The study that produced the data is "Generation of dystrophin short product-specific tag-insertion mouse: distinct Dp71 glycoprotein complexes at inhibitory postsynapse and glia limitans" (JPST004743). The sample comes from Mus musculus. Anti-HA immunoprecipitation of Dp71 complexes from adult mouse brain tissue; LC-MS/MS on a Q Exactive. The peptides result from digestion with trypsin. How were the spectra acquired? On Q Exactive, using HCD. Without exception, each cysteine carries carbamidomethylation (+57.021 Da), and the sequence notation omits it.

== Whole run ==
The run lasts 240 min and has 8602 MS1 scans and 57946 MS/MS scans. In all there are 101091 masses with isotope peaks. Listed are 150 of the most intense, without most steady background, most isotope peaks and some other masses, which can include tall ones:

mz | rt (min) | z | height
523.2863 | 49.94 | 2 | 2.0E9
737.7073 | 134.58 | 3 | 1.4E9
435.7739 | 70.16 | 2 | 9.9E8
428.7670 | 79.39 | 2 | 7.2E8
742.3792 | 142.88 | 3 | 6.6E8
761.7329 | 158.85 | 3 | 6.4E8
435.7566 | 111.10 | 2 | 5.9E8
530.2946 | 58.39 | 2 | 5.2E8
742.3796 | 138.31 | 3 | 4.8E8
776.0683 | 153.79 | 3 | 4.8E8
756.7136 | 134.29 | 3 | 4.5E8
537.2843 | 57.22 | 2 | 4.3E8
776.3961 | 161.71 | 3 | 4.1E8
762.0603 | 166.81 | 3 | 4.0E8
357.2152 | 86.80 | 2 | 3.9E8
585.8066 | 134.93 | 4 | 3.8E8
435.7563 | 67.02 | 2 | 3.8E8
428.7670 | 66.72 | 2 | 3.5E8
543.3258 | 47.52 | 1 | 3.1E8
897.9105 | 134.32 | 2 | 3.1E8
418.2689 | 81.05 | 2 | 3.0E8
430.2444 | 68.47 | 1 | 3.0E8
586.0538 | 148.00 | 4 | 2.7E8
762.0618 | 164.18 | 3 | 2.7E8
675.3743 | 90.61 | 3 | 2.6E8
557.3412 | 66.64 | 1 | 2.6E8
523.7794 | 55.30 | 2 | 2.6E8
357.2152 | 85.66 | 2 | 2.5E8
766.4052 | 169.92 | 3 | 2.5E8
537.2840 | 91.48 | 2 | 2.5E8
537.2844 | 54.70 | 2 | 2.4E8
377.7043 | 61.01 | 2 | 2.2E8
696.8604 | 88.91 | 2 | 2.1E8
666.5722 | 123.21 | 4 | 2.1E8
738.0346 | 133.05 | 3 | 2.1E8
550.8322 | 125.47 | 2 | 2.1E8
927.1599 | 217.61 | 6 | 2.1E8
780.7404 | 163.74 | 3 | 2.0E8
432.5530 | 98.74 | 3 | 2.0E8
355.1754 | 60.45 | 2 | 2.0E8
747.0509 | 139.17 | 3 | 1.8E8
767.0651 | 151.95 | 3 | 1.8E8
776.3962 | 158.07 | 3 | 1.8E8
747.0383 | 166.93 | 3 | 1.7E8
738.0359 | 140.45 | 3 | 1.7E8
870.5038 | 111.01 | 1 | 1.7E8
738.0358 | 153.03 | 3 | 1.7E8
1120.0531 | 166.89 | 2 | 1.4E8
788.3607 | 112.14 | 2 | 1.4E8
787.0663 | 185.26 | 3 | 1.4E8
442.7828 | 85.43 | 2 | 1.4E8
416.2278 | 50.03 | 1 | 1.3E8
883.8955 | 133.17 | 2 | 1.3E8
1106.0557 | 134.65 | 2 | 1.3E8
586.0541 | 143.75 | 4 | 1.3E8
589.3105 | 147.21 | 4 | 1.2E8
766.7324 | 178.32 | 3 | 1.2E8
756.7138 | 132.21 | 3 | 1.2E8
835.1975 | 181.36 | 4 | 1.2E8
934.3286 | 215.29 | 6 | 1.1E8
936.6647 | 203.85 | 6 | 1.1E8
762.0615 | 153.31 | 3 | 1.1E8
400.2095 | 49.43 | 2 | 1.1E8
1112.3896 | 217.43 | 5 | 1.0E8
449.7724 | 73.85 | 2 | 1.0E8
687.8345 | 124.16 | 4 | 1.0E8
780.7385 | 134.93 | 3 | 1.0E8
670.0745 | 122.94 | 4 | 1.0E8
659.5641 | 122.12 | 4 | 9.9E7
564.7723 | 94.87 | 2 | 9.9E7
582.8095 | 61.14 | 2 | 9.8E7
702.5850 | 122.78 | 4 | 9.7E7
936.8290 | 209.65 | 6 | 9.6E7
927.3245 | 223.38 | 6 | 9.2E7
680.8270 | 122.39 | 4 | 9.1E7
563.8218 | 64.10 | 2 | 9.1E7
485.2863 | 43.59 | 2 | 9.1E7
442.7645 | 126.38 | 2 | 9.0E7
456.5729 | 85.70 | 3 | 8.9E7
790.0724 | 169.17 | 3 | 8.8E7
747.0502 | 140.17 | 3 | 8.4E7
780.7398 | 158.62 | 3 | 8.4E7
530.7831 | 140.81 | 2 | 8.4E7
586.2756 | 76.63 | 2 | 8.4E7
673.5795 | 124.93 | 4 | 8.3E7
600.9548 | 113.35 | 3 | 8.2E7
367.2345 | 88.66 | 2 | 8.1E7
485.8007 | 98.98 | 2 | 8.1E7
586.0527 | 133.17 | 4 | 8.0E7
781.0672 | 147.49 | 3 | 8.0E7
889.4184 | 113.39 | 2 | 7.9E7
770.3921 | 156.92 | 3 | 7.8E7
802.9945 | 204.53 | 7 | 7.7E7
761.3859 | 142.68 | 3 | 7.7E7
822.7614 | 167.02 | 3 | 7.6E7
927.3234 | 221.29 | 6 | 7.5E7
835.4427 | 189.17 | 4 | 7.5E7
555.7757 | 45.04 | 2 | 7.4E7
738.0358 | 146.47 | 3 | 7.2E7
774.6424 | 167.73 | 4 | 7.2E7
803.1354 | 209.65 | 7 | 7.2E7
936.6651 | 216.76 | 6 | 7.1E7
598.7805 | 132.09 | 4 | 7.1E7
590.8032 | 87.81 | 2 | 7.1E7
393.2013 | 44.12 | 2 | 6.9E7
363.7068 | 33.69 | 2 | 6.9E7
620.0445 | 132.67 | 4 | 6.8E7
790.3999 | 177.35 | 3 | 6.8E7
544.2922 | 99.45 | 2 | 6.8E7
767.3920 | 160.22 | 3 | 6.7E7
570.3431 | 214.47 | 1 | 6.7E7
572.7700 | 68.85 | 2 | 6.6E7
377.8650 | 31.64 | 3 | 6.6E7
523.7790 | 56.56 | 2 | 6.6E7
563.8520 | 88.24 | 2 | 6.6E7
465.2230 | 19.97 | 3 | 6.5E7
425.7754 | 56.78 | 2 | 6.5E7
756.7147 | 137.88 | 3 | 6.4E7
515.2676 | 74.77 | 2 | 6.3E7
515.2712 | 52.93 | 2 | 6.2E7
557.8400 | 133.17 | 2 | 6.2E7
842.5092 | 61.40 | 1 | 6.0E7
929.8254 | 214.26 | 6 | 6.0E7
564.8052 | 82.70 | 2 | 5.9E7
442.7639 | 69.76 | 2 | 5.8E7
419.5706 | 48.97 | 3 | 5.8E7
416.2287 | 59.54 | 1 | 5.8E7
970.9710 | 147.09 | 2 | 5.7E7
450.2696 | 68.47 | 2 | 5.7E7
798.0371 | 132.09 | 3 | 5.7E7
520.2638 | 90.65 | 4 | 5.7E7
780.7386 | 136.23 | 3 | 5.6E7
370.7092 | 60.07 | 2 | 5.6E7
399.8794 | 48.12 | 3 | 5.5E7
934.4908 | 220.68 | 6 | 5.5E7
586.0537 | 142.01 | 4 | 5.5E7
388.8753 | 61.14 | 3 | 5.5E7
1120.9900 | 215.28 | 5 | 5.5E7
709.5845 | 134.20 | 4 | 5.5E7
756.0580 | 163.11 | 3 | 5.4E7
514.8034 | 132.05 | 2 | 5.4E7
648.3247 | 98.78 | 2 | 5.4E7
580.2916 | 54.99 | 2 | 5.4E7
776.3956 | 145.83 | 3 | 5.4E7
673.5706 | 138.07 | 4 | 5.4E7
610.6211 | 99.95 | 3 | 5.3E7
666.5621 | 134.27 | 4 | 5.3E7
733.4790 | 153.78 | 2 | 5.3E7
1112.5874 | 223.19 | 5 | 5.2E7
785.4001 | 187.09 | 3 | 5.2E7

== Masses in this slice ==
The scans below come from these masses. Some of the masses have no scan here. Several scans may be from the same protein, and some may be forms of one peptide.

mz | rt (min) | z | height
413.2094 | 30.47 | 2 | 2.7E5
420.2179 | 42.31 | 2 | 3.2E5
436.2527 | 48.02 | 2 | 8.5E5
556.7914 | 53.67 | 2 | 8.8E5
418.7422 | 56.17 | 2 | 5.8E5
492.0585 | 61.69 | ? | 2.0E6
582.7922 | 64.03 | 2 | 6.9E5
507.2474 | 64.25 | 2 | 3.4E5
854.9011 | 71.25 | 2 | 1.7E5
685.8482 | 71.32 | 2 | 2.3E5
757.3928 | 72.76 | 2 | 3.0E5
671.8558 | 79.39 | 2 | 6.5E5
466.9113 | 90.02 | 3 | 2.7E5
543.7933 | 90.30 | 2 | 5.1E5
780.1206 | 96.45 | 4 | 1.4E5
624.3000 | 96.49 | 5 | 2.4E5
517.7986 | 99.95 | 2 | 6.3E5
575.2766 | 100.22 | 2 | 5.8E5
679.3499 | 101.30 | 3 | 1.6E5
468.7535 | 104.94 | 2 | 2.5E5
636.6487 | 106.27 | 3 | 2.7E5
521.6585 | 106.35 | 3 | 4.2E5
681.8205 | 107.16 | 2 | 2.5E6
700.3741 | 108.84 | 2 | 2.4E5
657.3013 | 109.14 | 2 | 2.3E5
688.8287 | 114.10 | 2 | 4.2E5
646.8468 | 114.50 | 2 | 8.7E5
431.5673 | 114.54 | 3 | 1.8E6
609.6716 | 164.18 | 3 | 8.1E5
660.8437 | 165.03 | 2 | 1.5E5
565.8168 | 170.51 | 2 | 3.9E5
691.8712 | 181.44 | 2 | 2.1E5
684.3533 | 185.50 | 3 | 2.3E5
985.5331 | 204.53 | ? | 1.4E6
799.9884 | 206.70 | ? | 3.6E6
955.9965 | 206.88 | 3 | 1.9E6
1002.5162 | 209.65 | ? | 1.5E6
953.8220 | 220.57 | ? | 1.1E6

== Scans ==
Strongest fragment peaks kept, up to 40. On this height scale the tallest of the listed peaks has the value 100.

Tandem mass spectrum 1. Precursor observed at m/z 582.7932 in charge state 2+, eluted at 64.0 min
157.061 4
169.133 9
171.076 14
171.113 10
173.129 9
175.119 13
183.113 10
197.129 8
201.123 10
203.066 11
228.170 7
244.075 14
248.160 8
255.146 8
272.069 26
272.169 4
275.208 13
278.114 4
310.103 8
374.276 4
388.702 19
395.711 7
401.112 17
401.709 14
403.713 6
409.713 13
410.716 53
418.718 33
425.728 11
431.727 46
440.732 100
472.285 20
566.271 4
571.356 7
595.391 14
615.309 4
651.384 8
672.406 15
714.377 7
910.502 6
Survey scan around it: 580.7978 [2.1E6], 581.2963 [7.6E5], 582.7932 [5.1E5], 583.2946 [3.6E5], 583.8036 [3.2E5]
Labelled peaks:
y2: 275.208
y3: 374.276
y5: 651.384
b2: 272.069
b3: 401.112
a2: 244.075
Sequence: (pyro)-QCEINYVKK
Probability: 90%
Source protein: Protein FRG1 (Frg1, P97376)

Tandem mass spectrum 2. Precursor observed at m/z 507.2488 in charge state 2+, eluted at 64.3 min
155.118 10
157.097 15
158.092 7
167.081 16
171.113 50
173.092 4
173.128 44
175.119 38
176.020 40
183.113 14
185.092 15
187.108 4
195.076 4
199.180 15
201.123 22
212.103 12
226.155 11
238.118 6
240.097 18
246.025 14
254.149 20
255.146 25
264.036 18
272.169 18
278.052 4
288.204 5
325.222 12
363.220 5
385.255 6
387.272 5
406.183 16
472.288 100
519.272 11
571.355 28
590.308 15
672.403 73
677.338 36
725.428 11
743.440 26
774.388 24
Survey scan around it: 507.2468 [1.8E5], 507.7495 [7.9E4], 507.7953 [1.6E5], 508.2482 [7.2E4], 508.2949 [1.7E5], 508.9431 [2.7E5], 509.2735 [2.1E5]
Labelled peaks:
y1: 175.119
y3: 406.183
y4: 519.272
y5: 590.308
y6: 677.338
y7: 774.388
b2: 240.097
y1-NH3: 158.092
a2: 212.103
Sequence: (pyro)-QQPSALCAR
Probability: 99%
Source protein: Centriole, cilia and spindle-associated protein (Ccsap, Q8QZT2)

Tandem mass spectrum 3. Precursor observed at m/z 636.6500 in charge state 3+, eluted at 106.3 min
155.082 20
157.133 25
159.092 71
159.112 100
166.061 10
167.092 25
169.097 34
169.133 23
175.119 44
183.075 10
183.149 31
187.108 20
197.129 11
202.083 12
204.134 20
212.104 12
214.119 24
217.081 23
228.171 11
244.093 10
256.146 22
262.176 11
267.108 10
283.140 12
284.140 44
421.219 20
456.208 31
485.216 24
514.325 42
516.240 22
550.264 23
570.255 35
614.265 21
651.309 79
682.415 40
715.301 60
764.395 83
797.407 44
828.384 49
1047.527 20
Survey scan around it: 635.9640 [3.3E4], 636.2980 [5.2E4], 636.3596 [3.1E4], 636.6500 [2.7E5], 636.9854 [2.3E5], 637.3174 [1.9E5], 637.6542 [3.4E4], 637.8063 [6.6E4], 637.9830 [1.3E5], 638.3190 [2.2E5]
Labelled peaks:
y1: 175.119
y3: 485.216
y4: 614.265
y5: 715.301
y6: 828.384
b2: 228.171
b8: 797.407
y3-CH4SO: 421.219
y4-CH4SO: 550.264
y5-CH4SO: 651.309
y6-CH4SO: 764.395
y8-CH4SO: 1047.527
int PASAE: 456.208
imm. W: 159.092
Sequence: VKPASAENPWLTEYM(ox)R
Probability: 90%
Source protein: Centriole, cilia and spindle-associated protein (Ccsap, Q8QZT2)

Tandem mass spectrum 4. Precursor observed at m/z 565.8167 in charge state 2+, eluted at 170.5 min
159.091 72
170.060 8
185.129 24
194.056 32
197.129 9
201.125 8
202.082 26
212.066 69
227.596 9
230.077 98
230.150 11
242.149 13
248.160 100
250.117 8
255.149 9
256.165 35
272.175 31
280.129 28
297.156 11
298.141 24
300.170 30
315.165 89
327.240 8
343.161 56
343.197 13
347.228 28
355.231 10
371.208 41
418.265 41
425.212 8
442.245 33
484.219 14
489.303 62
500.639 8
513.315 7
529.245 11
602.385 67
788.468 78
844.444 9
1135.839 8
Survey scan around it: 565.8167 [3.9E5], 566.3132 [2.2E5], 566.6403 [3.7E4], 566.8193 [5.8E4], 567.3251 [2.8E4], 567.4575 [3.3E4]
Labelled peaks:
y2: 248.160
y3: 347.228
y4: 418.265
y5: 489.303
y6: 602.385
y7: 788.468
b2: 230.077
b3: 343.161
b4: 529.245
y2-H2O: 230.150
b2-H2O: 212.066
a2: 202.082
a3: 315.165
int LA: 185.129
int VT: 201.125
int AAV: 242.149
int LAA: 256.165
int IW-CO: 272.175
int IW: 300.170
int AAVT: 343.197
int LAAV: 355.231
int WLA: 371.208
int WLAA: 442.245
imm. W: 159.091
Sequence: (fo)-SNIWLAAVTK
Probability: 85%
Source protein: AP-2 complex subunit mu (Ap2m1, P84091)

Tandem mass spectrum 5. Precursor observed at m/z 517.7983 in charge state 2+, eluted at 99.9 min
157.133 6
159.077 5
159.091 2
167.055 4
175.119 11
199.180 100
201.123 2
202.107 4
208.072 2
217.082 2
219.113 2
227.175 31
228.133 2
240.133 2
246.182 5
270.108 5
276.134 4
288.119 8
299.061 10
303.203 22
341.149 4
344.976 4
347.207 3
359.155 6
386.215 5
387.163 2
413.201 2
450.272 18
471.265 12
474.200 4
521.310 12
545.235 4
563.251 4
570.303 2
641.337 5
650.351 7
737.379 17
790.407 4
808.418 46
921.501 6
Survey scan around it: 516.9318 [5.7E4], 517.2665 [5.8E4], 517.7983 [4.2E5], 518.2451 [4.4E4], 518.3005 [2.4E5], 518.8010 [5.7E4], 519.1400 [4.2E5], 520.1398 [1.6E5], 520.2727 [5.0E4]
Labelled peaks:
y2: 246.182
y3: 303.203
y4: 450.272
y5: 521.310
y6: 650.351
y7: 737.379
y8: 808.418
y9: 921.501
b2: 227.175
y8-H2O: 790.407
a2: 199.180
int AS: 159.077
int SE: 217.082
int AF: 219.113
int ASE-H2O: 270.108
int AFG: 276.134
int ASE: 288.119
int ASEA: 359.155
Sequence: LLASEAFGVK
Probability: 99%
Source protein: Winged helix repair factor 1 (Whr1, Q9JHN8)

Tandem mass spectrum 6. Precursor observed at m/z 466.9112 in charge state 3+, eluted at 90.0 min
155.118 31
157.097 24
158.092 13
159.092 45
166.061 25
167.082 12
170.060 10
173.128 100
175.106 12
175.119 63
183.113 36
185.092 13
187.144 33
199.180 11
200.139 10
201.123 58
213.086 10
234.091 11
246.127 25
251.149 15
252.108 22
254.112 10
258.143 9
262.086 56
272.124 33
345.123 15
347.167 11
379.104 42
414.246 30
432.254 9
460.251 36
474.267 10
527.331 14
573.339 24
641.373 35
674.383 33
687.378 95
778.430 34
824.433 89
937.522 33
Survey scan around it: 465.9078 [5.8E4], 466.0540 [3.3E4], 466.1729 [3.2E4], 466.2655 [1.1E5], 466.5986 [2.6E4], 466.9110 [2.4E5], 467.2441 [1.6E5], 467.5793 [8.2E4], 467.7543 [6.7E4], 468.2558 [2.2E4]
Labelled peaks: none
Sequence: unassigned

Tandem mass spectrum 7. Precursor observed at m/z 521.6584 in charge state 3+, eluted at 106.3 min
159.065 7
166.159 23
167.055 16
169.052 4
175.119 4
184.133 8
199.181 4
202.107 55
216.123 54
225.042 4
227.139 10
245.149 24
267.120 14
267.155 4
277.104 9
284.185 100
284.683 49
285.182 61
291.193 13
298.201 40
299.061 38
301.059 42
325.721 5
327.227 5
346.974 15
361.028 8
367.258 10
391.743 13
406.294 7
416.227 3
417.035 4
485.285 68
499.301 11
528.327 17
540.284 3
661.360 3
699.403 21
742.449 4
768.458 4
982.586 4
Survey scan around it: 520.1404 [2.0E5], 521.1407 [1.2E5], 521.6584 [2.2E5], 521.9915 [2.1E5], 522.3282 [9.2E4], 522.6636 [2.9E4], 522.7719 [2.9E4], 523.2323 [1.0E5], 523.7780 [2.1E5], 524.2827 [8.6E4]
Labelled peaks: none
Sequence: unknown

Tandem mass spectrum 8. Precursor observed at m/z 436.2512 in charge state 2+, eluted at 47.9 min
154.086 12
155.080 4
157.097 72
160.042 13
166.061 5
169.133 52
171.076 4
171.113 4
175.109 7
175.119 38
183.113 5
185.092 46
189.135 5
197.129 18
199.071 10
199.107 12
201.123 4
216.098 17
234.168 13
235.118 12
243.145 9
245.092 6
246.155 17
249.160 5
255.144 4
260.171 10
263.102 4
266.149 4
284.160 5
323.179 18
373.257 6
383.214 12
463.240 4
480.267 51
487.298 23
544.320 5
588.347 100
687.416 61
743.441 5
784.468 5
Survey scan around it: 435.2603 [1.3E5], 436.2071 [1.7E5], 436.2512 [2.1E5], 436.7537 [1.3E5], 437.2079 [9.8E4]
Labelled peaks:
y1: 189.135
y2: 260.171
y3: 373.257
y4: 487.298
y5: 588.347
y6: 687.416
y7: 784.468
b2: 185.092
b3: 284.160
y2-NH3: 243.145
b3-H2O: 266.149
a2: 157.097
int PV-CO: 169.133
int VT-H2O: 183.113
int PV: 197.129
int VT: 201.123
int TN: 216.098
Sequence: SPVTNIAR(me)
Probability: 85%
Source protein: AP-2 complex subunit mu (Ap2m1, P84091)

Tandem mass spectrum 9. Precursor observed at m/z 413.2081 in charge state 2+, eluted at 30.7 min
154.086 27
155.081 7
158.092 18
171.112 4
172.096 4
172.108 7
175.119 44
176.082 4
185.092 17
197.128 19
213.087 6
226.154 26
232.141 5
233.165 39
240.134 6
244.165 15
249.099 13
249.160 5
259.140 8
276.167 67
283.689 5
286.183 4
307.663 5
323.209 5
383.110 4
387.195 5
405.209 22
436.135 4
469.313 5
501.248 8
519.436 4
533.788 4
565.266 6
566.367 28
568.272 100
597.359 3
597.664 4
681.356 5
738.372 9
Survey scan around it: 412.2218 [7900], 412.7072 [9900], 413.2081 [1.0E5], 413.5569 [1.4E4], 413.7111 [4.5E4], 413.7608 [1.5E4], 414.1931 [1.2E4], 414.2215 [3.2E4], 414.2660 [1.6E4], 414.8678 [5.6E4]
Labelled peaks:
y1: 175.119
y2: 276.167
y3: 405.209
y4: 568.272
y5: 681.356
y6: 738.372
y1-NH3: 158.092
y2-NH3: 259.140
y3-H2O: 387.195
b3-H2O: 240.134
int GI: 171.112
Sequence: SGIYETR
Probability: 99%
Source protein: AP-2 complex subunit mu (Ap2m1, P84091)

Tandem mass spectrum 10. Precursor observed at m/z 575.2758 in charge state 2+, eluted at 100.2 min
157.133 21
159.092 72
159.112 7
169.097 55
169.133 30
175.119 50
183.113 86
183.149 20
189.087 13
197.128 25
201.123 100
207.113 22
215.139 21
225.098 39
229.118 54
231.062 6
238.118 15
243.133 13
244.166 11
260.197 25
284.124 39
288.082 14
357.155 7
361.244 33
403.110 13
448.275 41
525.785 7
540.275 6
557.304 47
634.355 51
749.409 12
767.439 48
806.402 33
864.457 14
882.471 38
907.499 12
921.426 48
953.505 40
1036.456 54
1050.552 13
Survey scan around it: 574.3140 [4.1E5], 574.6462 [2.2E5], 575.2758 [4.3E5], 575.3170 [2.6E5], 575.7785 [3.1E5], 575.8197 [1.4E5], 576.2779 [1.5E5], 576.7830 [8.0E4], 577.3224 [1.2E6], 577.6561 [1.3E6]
Labelled peaks:
y2: 260.197
y3: 361.244
y4: 448.275
y5: 634.355
y7: 806.402
y8: 921.426
y9: 1036.456
b2: 229.118
a2: 201.123
int ST: 189.087
int TL-H2O: 197.128
int TL: 215.139
int DD: 231.062
int DDG: 288.082
int DDGD: 403.110
imm. W: 159.092
Sequence: LDDGDWSTLK
Probability: 99%
Source protein: Cytoplasmic dynein 2 intermediate chain 2 (Dync2i2, Q5U4F6)

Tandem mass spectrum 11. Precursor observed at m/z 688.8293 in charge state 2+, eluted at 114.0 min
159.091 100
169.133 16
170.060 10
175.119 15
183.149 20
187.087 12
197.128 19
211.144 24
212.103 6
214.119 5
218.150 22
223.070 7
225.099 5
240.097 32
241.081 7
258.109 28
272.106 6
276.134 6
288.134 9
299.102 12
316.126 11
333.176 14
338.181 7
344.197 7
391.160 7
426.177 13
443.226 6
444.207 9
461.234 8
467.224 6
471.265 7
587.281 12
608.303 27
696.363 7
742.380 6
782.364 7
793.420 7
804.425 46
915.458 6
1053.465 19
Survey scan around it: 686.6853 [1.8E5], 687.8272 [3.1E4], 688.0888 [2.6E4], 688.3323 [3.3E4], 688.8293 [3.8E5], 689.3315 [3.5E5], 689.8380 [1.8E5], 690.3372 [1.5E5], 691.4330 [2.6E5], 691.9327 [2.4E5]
Labelled peaks: none
Sequence: no reliable match

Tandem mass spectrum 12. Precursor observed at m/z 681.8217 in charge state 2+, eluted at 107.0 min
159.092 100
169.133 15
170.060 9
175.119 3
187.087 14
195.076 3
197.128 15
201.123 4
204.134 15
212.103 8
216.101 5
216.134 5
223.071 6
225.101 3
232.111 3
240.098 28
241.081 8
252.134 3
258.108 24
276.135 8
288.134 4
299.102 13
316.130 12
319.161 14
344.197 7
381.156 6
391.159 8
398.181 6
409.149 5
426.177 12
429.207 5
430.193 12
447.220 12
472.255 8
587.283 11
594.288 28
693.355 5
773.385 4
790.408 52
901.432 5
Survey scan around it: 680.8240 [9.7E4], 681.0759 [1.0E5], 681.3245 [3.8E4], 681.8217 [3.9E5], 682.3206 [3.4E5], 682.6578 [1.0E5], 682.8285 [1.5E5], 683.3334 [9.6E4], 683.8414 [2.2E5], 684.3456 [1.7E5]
Labelled peaks:
y2: 204.134
y3: 319.161
y4: 447.220
y5: 594.288
y6: 693.355
y7: 790.408
b2: 258.108
y4-H2O: 429.207
y4-NH3: 430.193
y7-NH3: 773.385
b2-H2O: 240.098
b2-NH3: 241.081
b3-H2O: 426.177
int PV-CO: 169.133
int PV: 197.128
int FQ: 276.135
int WE-CO: 288.134
int WE: 316.130
int PVF: 344.197
int FQD: 391.159
int PVFQ: 472.255
int PVFQD: 587.283
imm. W: 159.092
Sequence: EQWEPVFQDGK
Probability: 99%
Source protein: Protein FRG1 (Frg1, P97376)

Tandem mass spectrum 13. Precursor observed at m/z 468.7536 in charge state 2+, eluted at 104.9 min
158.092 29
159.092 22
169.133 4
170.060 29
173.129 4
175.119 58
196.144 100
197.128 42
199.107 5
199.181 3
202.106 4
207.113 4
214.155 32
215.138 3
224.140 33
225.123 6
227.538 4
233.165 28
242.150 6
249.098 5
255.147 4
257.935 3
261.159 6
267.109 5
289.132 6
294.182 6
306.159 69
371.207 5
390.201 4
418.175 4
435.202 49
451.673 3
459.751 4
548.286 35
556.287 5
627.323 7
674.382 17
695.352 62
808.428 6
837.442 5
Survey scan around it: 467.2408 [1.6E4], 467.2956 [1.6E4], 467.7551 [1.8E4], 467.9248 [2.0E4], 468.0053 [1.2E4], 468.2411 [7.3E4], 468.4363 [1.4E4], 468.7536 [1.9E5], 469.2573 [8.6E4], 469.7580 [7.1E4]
Labelled peaks:
y1: 175.119
y2: 306.159
y3: 435.202
y4: 548.286
y5: 695.352
b2: 242.150
y1-NH3: 158.092
y2-NH3: 289.132
y3-NH3: 418.175
b2-H2O: 224.140
b2-NH3: 225.123
b3-H2O: 371.207
a2: 214.155
parent-H2O²⁺: 459.751
int LF-CO: 233.165
int LF: 261.159
int FIE: 390.201
Sequence: QLFIEMR
Probability: 99%
Source protein: Dystrobrevin beta (Dtnb, O70585)

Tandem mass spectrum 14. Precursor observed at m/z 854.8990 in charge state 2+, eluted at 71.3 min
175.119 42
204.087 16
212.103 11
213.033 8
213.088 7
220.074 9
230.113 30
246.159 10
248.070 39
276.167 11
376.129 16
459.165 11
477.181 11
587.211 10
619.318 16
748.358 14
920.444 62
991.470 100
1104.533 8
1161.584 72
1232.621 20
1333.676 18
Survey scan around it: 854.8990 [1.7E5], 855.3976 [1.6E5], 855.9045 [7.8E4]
Labelled peaks:
y1: 175.119
y2: 246.159
y6: 619.318
y7: 748.358
y9: 920.444
y10: 991.470
y12: 1161.584
y13: 1232.621
y14: 1333.676
b2: 248.070
b3: 376.129
b4: 477.181
b4-H2O: 459.165
a2: 220.074
int QT-H2O: 212.103
int QT: 230.113
Sequence: SCQTAGIATAESSAQAR
Probability: 99%
Source protein: Cytoplasmic dynein 2 intermediate chain 2 (Dync2i2, Q5U4F6)

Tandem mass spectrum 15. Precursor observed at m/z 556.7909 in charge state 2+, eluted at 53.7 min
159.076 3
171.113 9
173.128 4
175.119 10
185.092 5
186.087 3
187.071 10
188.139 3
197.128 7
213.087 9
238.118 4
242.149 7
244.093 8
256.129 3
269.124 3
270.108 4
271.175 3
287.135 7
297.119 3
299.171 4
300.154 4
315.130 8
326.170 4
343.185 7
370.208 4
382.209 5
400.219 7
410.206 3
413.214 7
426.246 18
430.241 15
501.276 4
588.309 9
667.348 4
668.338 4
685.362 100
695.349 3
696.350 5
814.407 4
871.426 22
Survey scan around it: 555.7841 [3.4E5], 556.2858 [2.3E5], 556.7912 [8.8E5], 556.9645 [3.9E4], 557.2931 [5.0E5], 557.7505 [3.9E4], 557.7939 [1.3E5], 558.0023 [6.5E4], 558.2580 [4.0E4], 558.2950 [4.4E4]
Labelled peaks:
y1: 175.119
y4: 430.241
y5: 501.276
y6: 588.309
y7: 685.362
y7²⁺: 343.185
y8: 814.407
y9: 871.426
b3: 242.149
b4: 299.171
y4-NH3: 413.214
y7-H2O: 667.348
y7-NH3: 668.338
b5-H2O: 410.206
a4: 271.175
int SA: 159.076
int LG: 171.113
int PS: 185.092
int GE: 187.071
int PSA-H2O: 238.118
int PSA: 256.129
int LGE: 300.154
Sequence: GALGEPSAPSAR
Probability: 99%
Source protein: Centriole, cilia and spindle-associated protein (Ccsap, Q8QZT2)

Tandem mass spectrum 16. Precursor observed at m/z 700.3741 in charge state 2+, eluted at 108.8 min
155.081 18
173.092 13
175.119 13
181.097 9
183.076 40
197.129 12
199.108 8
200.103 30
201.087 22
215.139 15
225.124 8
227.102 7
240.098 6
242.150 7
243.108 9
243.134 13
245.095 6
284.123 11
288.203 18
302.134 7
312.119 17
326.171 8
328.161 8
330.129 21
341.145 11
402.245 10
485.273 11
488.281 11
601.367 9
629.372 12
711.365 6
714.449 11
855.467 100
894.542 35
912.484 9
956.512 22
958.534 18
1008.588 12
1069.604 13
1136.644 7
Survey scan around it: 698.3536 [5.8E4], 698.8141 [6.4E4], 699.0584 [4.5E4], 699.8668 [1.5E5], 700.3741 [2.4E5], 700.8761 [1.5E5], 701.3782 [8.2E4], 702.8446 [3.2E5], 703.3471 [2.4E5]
Labelled peaks:
y1: 175.119
y2: 288.203
y4: 488.281
y5: 601.367
y6: 714.449
y8: 958.534
b2: 200.103
b3: 328.161
y8-CH4SO: 894.542
y9-CH4SO: 1008.588
y10-CH4SO: 1136.644
b2-NH3: 183.076
Sequence: AQQNPM(ox)LLAELR
Probability: 99%
Source protein: Dystrobrevin beta (Dtnb, O70585)

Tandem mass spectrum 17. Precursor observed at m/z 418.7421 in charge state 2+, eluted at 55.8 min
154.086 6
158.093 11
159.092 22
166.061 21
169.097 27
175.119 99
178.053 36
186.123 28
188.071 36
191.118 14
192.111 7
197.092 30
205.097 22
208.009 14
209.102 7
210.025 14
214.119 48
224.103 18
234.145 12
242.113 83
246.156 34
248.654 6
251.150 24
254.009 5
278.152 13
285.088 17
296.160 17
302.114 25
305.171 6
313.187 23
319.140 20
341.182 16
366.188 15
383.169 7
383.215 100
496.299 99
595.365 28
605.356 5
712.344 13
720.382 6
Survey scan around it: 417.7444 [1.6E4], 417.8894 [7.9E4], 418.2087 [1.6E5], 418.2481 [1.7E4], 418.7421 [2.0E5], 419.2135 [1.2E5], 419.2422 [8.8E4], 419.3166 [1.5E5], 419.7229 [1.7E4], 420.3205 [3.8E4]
Labelled peaks:
y1: 175.119
y2: 246.156
y3: 383.215
y4: 496.299
y4²⁺: 248.654
y5: 595.365
b2: 242.113
b3: 341.182
y1-NH3: 158.093
y3-NH3: 366.188
b2-H2O: 224.103
a2: 214.119
a3: 313.187
int HA: 209.102
int IH: 251.150
Sequence: (fo)-VNVIHAR
Probability: 85%
Source protein: AP-2 complex subunit mu (Ap2m1, P84091)

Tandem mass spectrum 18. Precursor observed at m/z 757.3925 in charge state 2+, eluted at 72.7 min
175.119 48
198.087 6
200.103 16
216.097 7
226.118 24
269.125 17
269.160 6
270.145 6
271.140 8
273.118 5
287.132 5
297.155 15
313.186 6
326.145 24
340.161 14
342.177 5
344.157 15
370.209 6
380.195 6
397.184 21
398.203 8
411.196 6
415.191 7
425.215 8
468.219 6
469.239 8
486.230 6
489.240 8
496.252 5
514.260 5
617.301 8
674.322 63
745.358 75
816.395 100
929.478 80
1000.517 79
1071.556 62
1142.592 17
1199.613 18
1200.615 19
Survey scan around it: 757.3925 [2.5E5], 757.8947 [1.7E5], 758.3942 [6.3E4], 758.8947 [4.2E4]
Labelled peaks:
y1: 175.119
y5: 489.240
y7: 617.301
y8: 674.322
y9: 745.358
y10: 816.395
y11: 929.478
y12: 1000.517
y13: 1071.556
y14: 1142.592
y15: 1199.613
b7: 514.260
y2-NH3: 287.132
y4-NH3: 415.191
b3-H2O: 226.118
b4-H2O: 297.155
b6-H2O: 425.215
b7-H2O: 496.252
int GSA-H2O: 198.087
int AGA: 200.103
int GSA: 216.097
int AGAA: 271.140
int GSAG: 273.118
int LAAG: 313.186
y15 iso1: 1200.615
Sequence: VGSAGAAALAAGGAGGAER
Probability: 99%
Source protein: Cytoplasmic dynein 2 intermediate chain 2 (Dync2i2, Q5U4F6)

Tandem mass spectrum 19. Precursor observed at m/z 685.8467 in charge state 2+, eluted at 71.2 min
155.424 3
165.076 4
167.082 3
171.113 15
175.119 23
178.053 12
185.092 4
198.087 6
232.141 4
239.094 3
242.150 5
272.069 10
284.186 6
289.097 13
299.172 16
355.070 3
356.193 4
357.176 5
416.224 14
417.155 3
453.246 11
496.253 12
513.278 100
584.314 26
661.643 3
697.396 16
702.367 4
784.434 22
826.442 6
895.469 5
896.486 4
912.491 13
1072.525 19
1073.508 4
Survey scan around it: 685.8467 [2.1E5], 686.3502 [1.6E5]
Labelled peaks:
y1: 175.119
y2: 232.141
y4: 416.224
y5: 513.278
y6: 584.314
y7: 697.396
y8: 784.434
y9: 912.491
y10: 1072.525
b2: 171.113
b3: 299.172
y5-NH3: 496.253
y9-NH3: 895.469
int PS-H2O: 167.082
int PS: 185.092
int LQ: 242.150
int QC: 289.097
int QCQ: 417.155
Sequence: GLQCQSLAPPSGR
Probability: 99%
Source protein: Putative ribosome-binding factor A, mitochondrial (Rbfa, Q6P3B9)

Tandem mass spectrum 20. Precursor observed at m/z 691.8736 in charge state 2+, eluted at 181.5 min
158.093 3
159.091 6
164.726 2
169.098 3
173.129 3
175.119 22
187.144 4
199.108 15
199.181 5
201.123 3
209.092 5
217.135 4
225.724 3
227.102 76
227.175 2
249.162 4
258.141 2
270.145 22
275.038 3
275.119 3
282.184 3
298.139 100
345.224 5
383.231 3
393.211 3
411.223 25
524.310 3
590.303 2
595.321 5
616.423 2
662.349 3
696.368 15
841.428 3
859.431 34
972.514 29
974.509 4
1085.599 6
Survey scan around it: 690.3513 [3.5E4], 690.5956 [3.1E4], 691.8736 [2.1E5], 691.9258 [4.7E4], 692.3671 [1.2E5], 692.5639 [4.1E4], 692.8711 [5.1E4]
Labelled peaks:
y1: 175.119
y3: 345.224
y5: 595.321
y6: 696.368
y7: 859.431
y8: 972.514
y9: 1085.599
b2: 227.102
b3: 298.139
b4: 411.223
b5: 524.310
y1-NH3: 158.093
y7-H2O: 841.428
b2-H2O: 209.092
b4-H2O: 393.211
a2: 199.108
a3: 270.145
a4: 383.231
int PA: 169.098
int IL-CO: 199.181
int IL: 227.175
int PAI: 282.184
Sequence: (fo)-TPAILYTYSGLR
Probability: 90%
Source protein: Cleavage and polyadenylation specificity factor subunit 7 (Cpsf7, Q8BTV2)

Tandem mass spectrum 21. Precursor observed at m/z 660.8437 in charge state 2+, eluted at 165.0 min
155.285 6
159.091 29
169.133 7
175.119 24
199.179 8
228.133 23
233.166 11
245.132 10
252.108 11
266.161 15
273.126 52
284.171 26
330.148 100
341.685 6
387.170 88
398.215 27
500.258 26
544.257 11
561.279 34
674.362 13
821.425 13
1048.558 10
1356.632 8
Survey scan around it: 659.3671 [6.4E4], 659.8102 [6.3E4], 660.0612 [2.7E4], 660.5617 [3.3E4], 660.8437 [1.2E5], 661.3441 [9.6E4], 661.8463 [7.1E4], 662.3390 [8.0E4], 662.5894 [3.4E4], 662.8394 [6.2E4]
Labelled peaks:
y2: 284.171
y3: 398.215
y4: 561.279
y5: 674.362
y6: 821.425
y9: 1048.558
b2: 273.126
b3: 330.148
b4: 387.170
b5: 500.258
y2-H2O: 266.161
y4-NH3: 544.257
a2: 245.132
int IGG: 228.133
int NH: 252.108
Sequence: (fo)-MIGGLFIYNHK
Probability: 90%
Source protein: AP-2 complex subunit mu (Ap2m1, P84091)

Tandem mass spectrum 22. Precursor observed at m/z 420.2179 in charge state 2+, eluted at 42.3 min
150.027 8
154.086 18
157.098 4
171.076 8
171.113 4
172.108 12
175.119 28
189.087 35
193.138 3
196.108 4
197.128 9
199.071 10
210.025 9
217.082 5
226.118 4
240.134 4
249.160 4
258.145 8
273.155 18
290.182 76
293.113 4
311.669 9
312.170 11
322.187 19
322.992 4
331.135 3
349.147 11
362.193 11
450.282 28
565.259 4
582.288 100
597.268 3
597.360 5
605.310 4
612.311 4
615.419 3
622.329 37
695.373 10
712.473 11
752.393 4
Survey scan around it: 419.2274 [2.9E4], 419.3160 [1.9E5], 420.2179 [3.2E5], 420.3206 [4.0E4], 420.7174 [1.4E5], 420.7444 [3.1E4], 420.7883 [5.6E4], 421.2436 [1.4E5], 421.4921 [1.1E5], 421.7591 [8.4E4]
Compared with scan 9, this peptide measures about 14.02 Da heavier. Moved by the same mass: that scan's y2 to 290.182, y4 to 582.288, y5 to 695.373, y6 to 752.393.
Labelled peaks:
y2: 290.182
y4: 582.288
y5: 695.373
y6: 752.393
b3: 258.145
y1-NH3: 172.108
y2-NH3: 273.155
y4-NH3: 565.259
b3-H2O: 240.134
int GI: 171.113
int YE: 293.113
Sequence: SGIYETR(me)
Probability: 70%
Source protein: AP-2 complex subunit mu (Ap2m1, P84091), if the peptide is right

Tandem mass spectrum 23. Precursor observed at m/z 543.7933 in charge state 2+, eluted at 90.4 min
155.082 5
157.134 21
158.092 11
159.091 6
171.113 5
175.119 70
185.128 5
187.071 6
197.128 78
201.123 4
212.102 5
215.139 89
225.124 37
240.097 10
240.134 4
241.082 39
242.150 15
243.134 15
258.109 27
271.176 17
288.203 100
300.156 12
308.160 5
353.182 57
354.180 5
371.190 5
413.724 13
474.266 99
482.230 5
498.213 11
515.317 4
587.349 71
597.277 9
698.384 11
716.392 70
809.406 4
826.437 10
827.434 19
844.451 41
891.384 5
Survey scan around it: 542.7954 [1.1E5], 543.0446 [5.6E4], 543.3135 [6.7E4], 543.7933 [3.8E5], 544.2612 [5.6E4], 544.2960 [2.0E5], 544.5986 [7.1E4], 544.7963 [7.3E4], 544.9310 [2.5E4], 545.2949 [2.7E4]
Labelled peaks:
y1: 175.119
y2: 288.203
y4: 474.266
y5: 587.349
y6: 716.392
y7: 844.451
b2: 243.134
b3: 371.190
y1-NH3: 158.092
y2-NH3: 271.176
y6-H2O: 698.384
y7-H2O: 826.437
y7-H2O²⁺: 413.724
b2-H2O: 225.124
b3-H2O: 353.182
a2: 215.139
int LG: 171.113
int GE: 187.071
int QE-H2O: 240.097
int LQ: 242.150
int QE: 258.109
int ELG: 300.156
Sequence: ELQELGEIR
Probability: 99%
Source protein: Winged helix repair factor 1 (Whr1, Q9JHN8)

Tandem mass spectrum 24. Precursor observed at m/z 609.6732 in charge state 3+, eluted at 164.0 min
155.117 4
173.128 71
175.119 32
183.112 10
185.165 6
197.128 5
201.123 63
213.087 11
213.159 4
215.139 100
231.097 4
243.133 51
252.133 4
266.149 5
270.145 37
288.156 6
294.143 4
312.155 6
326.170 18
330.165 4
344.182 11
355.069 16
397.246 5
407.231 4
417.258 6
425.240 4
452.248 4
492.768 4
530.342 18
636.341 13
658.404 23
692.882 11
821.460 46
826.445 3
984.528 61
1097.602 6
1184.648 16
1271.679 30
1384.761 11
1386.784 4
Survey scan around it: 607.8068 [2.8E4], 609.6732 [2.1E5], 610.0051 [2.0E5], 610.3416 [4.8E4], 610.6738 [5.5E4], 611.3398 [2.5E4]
Labelled peaks:
y1: 175.119
y3: 417.258
y4: 530.342
y5: 658.404
y6: 821.460
y7: 984.528
y7²⁺: 492.768
y8: 1097.602
y9: 1184.648
y10: 1271.679
y10²⁺: 636.341
y11: 1384.761
y11²⁺: 692.882
b2: 243.133
b3: 344.182
b3-H2O: 326.170
b4-H2O: 425.240
a2: 215.139
int TV-CO: 173.128
int TV-H2O: 183.112
int VI-CO: 185.165
int TV: 201.123
int ET-H2O: 213.087
int VI: 213.159
int ET: 231.097
int ISS-H2O: 270.145
int ISS: 288.156
int ETV-H2O: 312.155
int ETV: 330.165
Sequence: LETVISSIYYQLNKR
Probability: 99%
Source protein: Dystrobrevin beta (Dtnb, O70585)

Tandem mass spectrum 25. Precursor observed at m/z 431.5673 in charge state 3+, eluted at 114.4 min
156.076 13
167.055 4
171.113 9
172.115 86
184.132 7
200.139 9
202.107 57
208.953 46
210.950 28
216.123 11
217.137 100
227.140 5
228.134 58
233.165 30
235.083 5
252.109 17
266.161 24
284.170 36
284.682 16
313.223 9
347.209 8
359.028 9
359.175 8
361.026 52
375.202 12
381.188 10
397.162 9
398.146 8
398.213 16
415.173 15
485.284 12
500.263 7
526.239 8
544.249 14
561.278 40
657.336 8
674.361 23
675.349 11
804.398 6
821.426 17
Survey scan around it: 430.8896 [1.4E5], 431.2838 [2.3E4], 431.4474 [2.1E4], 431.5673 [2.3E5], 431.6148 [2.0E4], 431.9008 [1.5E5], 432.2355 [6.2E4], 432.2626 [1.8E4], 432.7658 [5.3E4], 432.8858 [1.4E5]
Relative to scan 21, the neutral mass is about 27.99 Da lighter. The peaks in common include that scan's y2, y3, y4, y5 and y6. Moved by the same mass: scan 21's b4 to 359.175.
Labelled peaks:
y2: 284.170
y3: 398.213
y4: 561.278
y5: 674.361
y6: 821.426
b4: 359.175
y2-H2O: 266.161
y3-NH3: 381.188
y4-NH3: 544.249
y5-NH3: 657.336
y6-NH3: 804.398
a2: 217.137
int IGG: 228.134
int GGLF: 375.202
int YNH: 415.173
Sequence: MIGGLFIYNHK
Probability: 99%
Source protein: AP-2 complex subunit mu (Ap2m1, P84091)

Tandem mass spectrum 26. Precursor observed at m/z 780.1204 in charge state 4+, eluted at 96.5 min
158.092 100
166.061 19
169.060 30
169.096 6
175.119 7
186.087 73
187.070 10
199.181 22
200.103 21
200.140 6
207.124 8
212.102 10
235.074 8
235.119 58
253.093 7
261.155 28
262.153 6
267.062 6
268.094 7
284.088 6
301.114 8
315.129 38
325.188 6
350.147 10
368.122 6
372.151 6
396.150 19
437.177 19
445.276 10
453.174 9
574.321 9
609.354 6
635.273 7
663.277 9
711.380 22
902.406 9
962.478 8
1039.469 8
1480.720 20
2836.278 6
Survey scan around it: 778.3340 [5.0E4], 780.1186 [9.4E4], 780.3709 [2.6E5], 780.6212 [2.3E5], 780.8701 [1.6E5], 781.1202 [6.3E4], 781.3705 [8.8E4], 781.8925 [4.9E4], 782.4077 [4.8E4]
Labelled peaks:
y2: 261.155
y4: 445.276
y5: 574.321
y6: 711.380
y13: 1480.720
b2: 186.087
b3: 301.114
b4: 372.151
b2-NH3: 169.060
b3-NH3: 284.088
a2: 158.092
int PA: 169.096
int AD: 187.070
int AQ: 200.103
int PH-CO: 207.124
int PN: 212.102
int PH: 235.119
int HD: 253.093
int DAQ: 315.129
int QVP: 325.188
int PHD: 350.147
int PHDS: 437.177
int DHEA: 453.174
int PHDSPE: 663.277
Sequence: NADAQVPHDSPEPAAHPNLCGIDHEALNK
Probability: 90%
Source protein: Putative ribosome-binding factor A, mitochondrial (Rbfa, Q6P3B9)

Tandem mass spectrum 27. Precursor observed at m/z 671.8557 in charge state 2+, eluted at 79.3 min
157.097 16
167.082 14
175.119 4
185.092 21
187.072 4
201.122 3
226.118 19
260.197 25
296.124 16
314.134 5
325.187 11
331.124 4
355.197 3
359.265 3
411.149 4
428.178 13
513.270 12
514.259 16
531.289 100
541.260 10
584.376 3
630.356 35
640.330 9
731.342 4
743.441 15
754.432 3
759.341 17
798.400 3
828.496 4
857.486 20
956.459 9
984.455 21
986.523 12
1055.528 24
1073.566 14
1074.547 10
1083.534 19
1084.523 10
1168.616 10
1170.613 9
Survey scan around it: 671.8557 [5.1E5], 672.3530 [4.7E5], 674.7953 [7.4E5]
Labelled peaks: none
Sequence: none found

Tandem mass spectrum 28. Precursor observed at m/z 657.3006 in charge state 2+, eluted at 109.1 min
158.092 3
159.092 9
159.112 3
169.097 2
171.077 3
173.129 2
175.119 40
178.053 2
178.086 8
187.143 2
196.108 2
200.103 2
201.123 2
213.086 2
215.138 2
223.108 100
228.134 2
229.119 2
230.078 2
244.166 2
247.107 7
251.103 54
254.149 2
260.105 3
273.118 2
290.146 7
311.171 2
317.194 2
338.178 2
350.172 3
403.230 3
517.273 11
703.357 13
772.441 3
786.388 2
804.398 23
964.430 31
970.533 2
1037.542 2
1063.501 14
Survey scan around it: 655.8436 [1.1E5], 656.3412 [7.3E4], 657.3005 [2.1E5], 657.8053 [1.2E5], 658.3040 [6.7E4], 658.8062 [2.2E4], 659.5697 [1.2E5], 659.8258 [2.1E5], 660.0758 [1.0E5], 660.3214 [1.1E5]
Labelled peaks:
y1: 175.119
y2: 290.146
y3: 403.230
y4: 517.273
y5: 703.357
y6: 804.398
y7: 964.430
y8: 1063.501
b2: 251.103
b3: 350.172
y1-NH3: 158.092
y2-NH3: 273.118
y6-H2O: 786.388
a2: 223.108
int LD-CO: 201.123
int NL: 228.134
int LD: 229.119
int VC: 260.105
imm. W: 159.092
Sequence: SYVCTWNLDR
Probability: 99%
Source protein: Cytoplasmic dynein 2 intermediate chain 2 (Dync2i2, Q5U4F6)

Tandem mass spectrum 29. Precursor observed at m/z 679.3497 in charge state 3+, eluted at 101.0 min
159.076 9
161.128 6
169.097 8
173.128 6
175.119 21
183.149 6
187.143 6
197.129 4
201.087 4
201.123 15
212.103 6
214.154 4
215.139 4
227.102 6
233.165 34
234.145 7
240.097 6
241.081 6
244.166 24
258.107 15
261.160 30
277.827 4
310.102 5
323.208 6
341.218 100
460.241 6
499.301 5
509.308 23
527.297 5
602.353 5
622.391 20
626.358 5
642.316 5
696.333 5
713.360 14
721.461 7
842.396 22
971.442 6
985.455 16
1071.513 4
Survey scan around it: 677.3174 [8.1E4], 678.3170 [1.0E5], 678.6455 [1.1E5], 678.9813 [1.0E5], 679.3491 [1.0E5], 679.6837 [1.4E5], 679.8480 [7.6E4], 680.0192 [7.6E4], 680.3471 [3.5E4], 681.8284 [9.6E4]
Labelled peaks:
y2: 244.166
y3: 341.218
y5: 509.308
y6: 622.391
y7: 721.461
b3: 258.107
b5: 527.297
b6: 642.316
b7: 713.360
b8: 842.396
b9: 971.442
y3-H2O: 323.208
b3-H2O: 240.097
b7-NH3: 696.333
a5: 499.301
int PA: 169.097
int TV-CO: 173.128
int AE: 201.087
int TV: 201.123
Sequence: GAELRDAEEQDTVLPAPPK
Probability: 99%
Source protein: Centriole, cilia and spindle-associated protein (Ccsap, Q8QZT2)

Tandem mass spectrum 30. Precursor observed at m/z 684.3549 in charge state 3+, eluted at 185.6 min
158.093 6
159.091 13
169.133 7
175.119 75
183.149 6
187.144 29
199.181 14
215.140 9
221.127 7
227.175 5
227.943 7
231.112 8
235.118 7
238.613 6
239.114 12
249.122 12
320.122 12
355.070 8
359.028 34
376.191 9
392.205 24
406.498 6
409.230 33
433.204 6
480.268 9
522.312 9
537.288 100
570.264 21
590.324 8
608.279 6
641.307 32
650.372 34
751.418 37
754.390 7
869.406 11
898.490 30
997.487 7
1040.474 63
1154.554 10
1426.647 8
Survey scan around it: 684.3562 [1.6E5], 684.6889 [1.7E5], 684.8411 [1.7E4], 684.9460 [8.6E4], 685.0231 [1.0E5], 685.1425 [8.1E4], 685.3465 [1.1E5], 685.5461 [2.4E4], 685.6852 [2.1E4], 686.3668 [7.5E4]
Labelled peaks:
y1: 175.119
y3: 409.230
y4: 480.268
y5: 537.288
y6: 650.372
y7: 751.418
y8: 898.490
b3: 320.122
b4: 433.204
b5: 570.264
b6: 641.307
b7: 754.390
b8: 869.406
b10: 1040.474
y1-NH3: 158.093
y3-NH3: 392.205
int TL-CO: 187.144
int TL: 215.140
int FT-CO: 221.127
int FT-H2O: 231.112
int PH: 235.118
int FT: 249.122
Sequence: (fo)-GAYIHALDNGLFTLGAPHR
Probability: 85%
Source protein: Protein FRG1 (Frg1, P97376)

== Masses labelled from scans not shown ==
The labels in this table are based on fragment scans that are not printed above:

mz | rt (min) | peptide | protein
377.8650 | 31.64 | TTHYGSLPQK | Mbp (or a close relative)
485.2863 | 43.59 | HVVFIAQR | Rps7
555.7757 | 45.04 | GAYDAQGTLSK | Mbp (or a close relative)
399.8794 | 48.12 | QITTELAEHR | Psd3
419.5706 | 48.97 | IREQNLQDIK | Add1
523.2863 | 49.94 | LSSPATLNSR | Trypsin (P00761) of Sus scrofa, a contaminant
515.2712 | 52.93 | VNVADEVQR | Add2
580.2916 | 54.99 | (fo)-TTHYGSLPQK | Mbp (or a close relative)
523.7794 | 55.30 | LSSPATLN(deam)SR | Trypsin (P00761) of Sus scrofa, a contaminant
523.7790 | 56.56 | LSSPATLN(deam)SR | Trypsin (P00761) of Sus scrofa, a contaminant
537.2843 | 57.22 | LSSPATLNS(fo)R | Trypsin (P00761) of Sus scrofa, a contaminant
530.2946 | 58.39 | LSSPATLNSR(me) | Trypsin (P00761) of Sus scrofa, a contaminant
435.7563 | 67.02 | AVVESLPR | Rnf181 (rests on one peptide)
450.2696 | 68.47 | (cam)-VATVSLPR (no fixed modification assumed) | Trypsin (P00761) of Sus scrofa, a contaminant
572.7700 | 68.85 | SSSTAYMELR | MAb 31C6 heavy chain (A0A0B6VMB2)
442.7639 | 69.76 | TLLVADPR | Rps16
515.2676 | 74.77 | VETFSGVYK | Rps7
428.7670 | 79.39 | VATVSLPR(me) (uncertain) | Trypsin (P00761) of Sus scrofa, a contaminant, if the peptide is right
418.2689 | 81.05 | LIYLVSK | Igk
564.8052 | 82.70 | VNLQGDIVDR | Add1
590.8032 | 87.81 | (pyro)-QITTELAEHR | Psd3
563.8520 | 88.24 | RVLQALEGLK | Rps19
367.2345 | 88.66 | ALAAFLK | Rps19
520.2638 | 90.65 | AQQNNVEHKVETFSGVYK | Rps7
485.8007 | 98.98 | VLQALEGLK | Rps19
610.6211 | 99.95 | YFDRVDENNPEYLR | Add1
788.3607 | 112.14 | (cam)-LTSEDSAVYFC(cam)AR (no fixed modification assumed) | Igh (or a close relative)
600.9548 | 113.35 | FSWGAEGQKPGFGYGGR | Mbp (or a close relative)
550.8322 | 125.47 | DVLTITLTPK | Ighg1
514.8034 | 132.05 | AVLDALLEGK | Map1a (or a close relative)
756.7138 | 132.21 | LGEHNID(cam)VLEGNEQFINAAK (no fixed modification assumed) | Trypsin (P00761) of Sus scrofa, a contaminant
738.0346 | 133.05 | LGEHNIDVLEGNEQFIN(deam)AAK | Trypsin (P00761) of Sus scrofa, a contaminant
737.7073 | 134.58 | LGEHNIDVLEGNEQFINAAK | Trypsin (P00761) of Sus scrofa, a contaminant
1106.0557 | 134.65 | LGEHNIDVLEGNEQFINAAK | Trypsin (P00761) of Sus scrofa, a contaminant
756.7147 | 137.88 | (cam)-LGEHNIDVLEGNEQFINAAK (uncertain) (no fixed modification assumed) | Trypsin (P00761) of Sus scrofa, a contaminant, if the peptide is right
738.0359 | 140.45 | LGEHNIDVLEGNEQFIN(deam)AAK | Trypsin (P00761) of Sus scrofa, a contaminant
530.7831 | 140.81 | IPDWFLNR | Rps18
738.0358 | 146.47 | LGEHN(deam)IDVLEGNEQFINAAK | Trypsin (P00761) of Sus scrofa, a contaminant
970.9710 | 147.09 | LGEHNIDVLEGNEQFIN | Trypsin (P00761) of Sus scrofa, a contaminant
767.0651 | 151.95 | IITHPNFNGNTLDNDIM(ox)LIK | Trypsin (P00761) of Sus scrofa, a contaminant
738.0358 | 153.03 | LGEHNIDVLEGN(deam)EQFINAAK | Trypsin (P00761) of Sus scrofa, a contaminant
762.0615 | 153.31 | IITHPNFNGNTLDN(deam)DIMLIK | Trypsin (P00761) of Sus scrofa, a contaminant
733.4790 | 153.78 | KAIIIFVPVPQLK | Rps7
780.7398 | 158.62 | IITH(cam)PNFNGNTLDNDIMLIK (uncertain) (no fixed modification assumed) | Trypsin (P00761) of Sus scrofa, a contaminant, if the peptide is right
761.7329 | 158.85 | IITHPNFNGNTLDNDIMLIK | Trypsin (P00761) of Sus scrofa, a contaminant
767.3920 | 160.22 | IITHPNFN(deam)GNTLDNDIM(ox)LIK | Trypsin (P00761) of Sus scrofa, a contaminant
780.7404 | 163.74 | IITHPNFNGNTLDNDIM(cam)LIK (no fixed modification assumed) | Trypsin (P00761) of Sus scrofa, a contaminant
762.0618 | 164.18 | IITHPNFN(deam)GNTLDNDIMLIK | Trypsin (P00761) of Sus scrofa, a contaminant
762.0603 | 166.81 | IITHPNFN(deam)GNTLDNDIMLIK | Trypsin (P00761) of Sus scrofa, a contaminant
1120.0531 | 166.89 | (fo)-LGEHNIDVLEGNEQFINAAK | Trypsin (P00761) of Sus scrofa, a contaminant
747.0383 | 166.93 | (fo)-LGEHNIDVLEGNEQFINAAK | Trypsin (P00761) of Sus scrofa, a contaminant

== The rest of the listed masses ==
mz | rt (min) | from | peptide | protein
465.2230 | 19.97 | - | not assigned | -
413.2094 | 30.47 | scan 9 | SGIYETR | Ap2m1
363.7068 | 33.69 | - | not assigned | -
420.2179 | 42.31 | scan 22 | SGIYETR(me) (uncertain) | Ap2m1, if the peptide is right
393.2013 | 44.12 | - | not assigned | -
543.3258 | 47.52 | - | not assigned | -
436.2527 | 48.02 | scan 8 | SPVTNIAR(me) | Ap2m1
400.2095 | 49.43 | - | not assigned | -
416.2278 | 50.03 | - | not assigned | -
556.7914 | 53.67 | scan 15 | GALGEPSAPSAR | Ccsap
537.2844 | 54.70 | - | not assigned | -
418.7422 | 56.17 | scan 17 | (fo)-VNVIHAR | Ap2m1
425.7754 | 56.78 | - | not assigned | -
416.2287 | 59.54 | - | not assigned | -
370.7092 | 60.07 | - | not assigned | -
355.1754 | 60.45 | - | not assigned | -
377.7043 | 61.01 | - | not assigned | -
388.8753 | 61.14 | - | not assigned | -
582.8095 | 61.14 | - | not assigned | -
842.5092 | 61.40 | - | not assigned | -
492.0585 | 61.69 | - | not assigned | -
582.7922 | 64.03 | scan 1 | (pyro)-QCEINYVKK | Frg1
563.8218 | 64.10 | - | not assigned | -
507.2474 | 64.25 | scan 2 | (pyro)-QQPSALCAR | Ccsap
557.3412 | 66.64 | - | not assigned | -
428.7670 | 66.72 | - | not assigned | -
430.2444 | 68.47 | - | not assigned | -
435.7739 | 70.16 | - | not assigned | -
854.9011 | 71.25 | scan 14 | SCQTAGIATAESSAQAR | Dync2i2
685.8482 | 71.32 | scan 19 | GLQCQSLAPPSGR | Rbfa
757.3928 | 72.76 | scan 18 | VGSAGAAALAAGGAGGAER | Dync2i2
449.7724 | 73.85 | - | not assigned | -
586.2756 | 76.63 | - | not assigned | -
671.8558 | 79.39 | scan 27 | not assigned | -
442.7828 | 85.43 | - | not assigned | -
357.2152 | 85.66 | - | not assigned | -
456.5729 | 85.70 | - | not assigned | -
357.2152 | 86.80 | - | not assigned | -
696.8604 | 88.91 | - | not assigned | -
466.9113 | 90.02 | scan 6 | not assigned | -
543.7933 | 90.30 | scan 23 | ELQELGEIR | Whr1
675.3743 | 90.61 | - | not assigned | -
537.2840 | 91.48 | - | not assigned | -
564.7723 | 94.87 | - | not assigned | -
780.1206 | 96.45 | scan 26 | NADAQVPHDSPEPAAHPNLCGIDHEALNK | Rbfa
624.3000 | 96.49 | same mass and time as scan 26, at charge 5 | NADAQVPHDSPEPAAHPNLCGIDHEALNK | Rbfa
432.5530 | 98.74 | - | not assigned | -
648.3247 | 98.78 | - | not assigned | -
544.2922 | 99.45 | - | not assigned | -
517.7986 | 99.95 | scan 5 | LLASEAFGVK | Whr1
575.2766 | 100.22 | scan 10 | LDDGDWSTLK | Dync2i2
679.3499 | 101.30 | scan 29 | GAELRDAEEQDTVLPAPPK | Ccsap
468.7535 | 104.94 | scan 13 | QLFIEMR | Dtnb
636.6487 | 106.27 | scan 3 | VKPASAENPWLTEYM(ox)R | Ccsap
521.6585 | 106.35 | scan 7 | not assigned | -
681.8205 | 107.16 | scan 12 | EQWEPVFQDGK | Frg1
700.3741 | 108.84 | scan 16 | AQQNPM(ox)LLAELR | Dtnb
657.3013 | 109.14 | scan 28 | SYVCTWNLDR | Dync2i2
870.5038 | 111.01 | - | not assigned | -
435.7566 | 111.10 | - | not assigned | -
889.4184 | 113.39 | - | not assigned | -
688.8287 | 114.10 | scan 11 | not assigned | -
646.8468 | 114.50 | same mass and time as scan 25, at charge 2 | MIGGLFIYNHK | Ap2m1
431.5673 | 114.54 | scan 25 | MIGGLFIYNHK | Ap2m1
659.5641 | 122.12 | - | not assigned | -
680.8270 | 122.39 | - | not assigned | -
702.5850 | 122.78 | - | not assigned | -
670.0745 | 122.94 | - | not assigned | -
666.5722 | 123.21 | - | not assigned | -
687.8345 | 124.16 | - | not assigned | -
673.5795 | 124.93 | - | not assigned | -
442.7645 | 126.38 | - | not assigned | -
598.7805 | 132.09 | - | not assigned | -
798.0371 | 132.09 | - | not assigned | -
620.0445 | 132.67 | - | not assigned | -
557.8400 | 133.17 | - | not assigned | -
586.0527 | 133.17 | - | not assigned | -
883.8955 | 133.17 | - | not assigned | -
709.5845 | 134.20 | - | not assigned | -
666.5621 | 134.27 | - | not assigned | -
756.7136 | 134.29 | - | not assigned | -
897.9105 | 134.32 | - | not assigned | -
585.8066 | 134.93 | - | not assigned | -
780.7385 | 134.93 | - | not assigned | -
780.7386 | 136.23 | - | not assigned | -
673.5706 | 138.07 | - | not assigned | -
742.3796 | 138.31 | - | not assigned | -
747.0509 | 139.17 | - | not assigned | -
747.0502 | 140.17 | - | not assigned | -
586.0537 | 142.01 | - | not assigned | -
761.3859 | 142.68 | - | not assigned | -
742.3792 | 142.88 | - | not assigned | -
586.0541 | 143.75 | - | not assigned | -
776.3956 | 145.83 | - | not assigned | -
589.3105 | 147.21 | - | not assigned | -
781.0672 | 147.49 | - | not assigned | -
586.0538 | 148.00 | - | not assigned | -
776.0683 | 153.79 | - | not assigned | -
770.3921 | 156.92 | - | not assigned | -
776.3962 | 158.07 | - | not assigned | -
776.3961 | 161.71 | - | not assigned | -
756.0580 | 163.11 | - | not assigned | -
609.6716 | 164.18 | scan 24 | LETVISSIYYQLNKR | Dtnb
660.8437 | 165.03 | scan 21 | (fo)-MIGGLFIYNHK | Ap2m1
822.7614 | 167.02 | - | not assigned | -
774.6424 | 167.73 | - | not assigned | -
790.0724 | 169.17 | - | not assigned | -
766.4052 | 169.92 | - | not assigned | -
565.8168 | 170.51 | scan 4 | (fo)-SNIWLAAVTK | Ap2m1
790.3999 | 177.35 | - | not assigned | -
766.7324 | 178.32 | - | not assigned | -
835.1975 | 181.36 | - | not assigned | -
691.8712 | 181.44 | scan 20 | (fo)-TPAILYTYSGLR | Cpsf7
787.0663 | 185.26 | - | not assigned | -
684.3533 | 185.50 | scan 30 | (fo)-GAYIHALDNGLFTLGAPHR | Frg1
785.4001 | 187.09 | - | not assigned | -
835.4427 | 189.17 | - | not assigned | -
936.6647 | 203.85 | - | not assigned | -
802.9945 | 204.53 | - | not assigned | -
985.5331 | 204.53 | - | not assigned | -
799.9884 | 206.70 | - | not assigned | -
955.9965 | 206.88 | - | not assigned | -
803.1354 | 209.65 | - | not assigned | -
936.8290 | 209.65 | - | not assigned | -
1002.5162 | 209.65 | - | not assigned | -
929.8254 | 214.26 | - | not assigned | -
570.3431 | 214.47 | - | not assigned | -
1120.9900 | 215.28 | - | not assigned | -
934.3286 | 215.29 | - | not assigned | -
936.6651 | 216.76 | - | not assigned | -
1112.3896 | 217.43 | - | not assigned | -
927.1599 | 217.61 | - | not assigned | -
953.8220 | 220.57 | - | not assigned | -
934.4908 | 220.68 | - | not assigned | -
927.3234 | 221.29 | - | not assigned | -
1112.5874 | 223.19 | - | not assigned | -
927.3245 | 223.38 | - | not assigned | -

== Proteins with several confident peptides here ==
- Scans 1, 12 and 30: 3 peptides of Protein FRG1 (Frg1, P97376). These scans cover residues 67-85, 136-146 and 204-212 of its 258 residues.
- Scans 2, 3, 15 and 29: 4 peptides of Centriole, cilia and spindle-associated protein (Ccsap, Q8QZT2). These scans cover residues 70-81, 91-109, 135-143 and 231-246 of its 252 residues.
- Scans 4, 8, 9, 17, 21 and 25: 5 peptides of AP-2 complex subunit mu (Ap2m1, P84091). These scans cover residues 1-11, 34-40, 45-52, 61-70 and 428-434 of its 435 residues. Scan 22 may belong here too.
- Scans 5 and 23: 2 peptides of Winged helix repair factor 1 (Whr1, Q9JHN8). These scans cover residues 7-16 and 81-89 of its 254 residues.
- Scans 10, 14, 18 and 28: 4 peptides of Cytoplasmic dynein 2 intermediate chain 2 (Dync2i2, Q5U4F6). These scans cover residues 13-31, 64-80 and 184-203 of its 537 residues.
- Scans 13, 16 and 24: 3 peptides of Dystrobrevin beta (Dtnb, O70585). These scans cover residues 17-23, 81-95 and 472-483 of its 659 residues.
- Scans 19 and 26: 2 peptides of Putative ribosome-binding factor A, mitochondrial (Rbfa, Q6P3B9). These scans cover residues 218-246 and 258-270 of its 350 residues.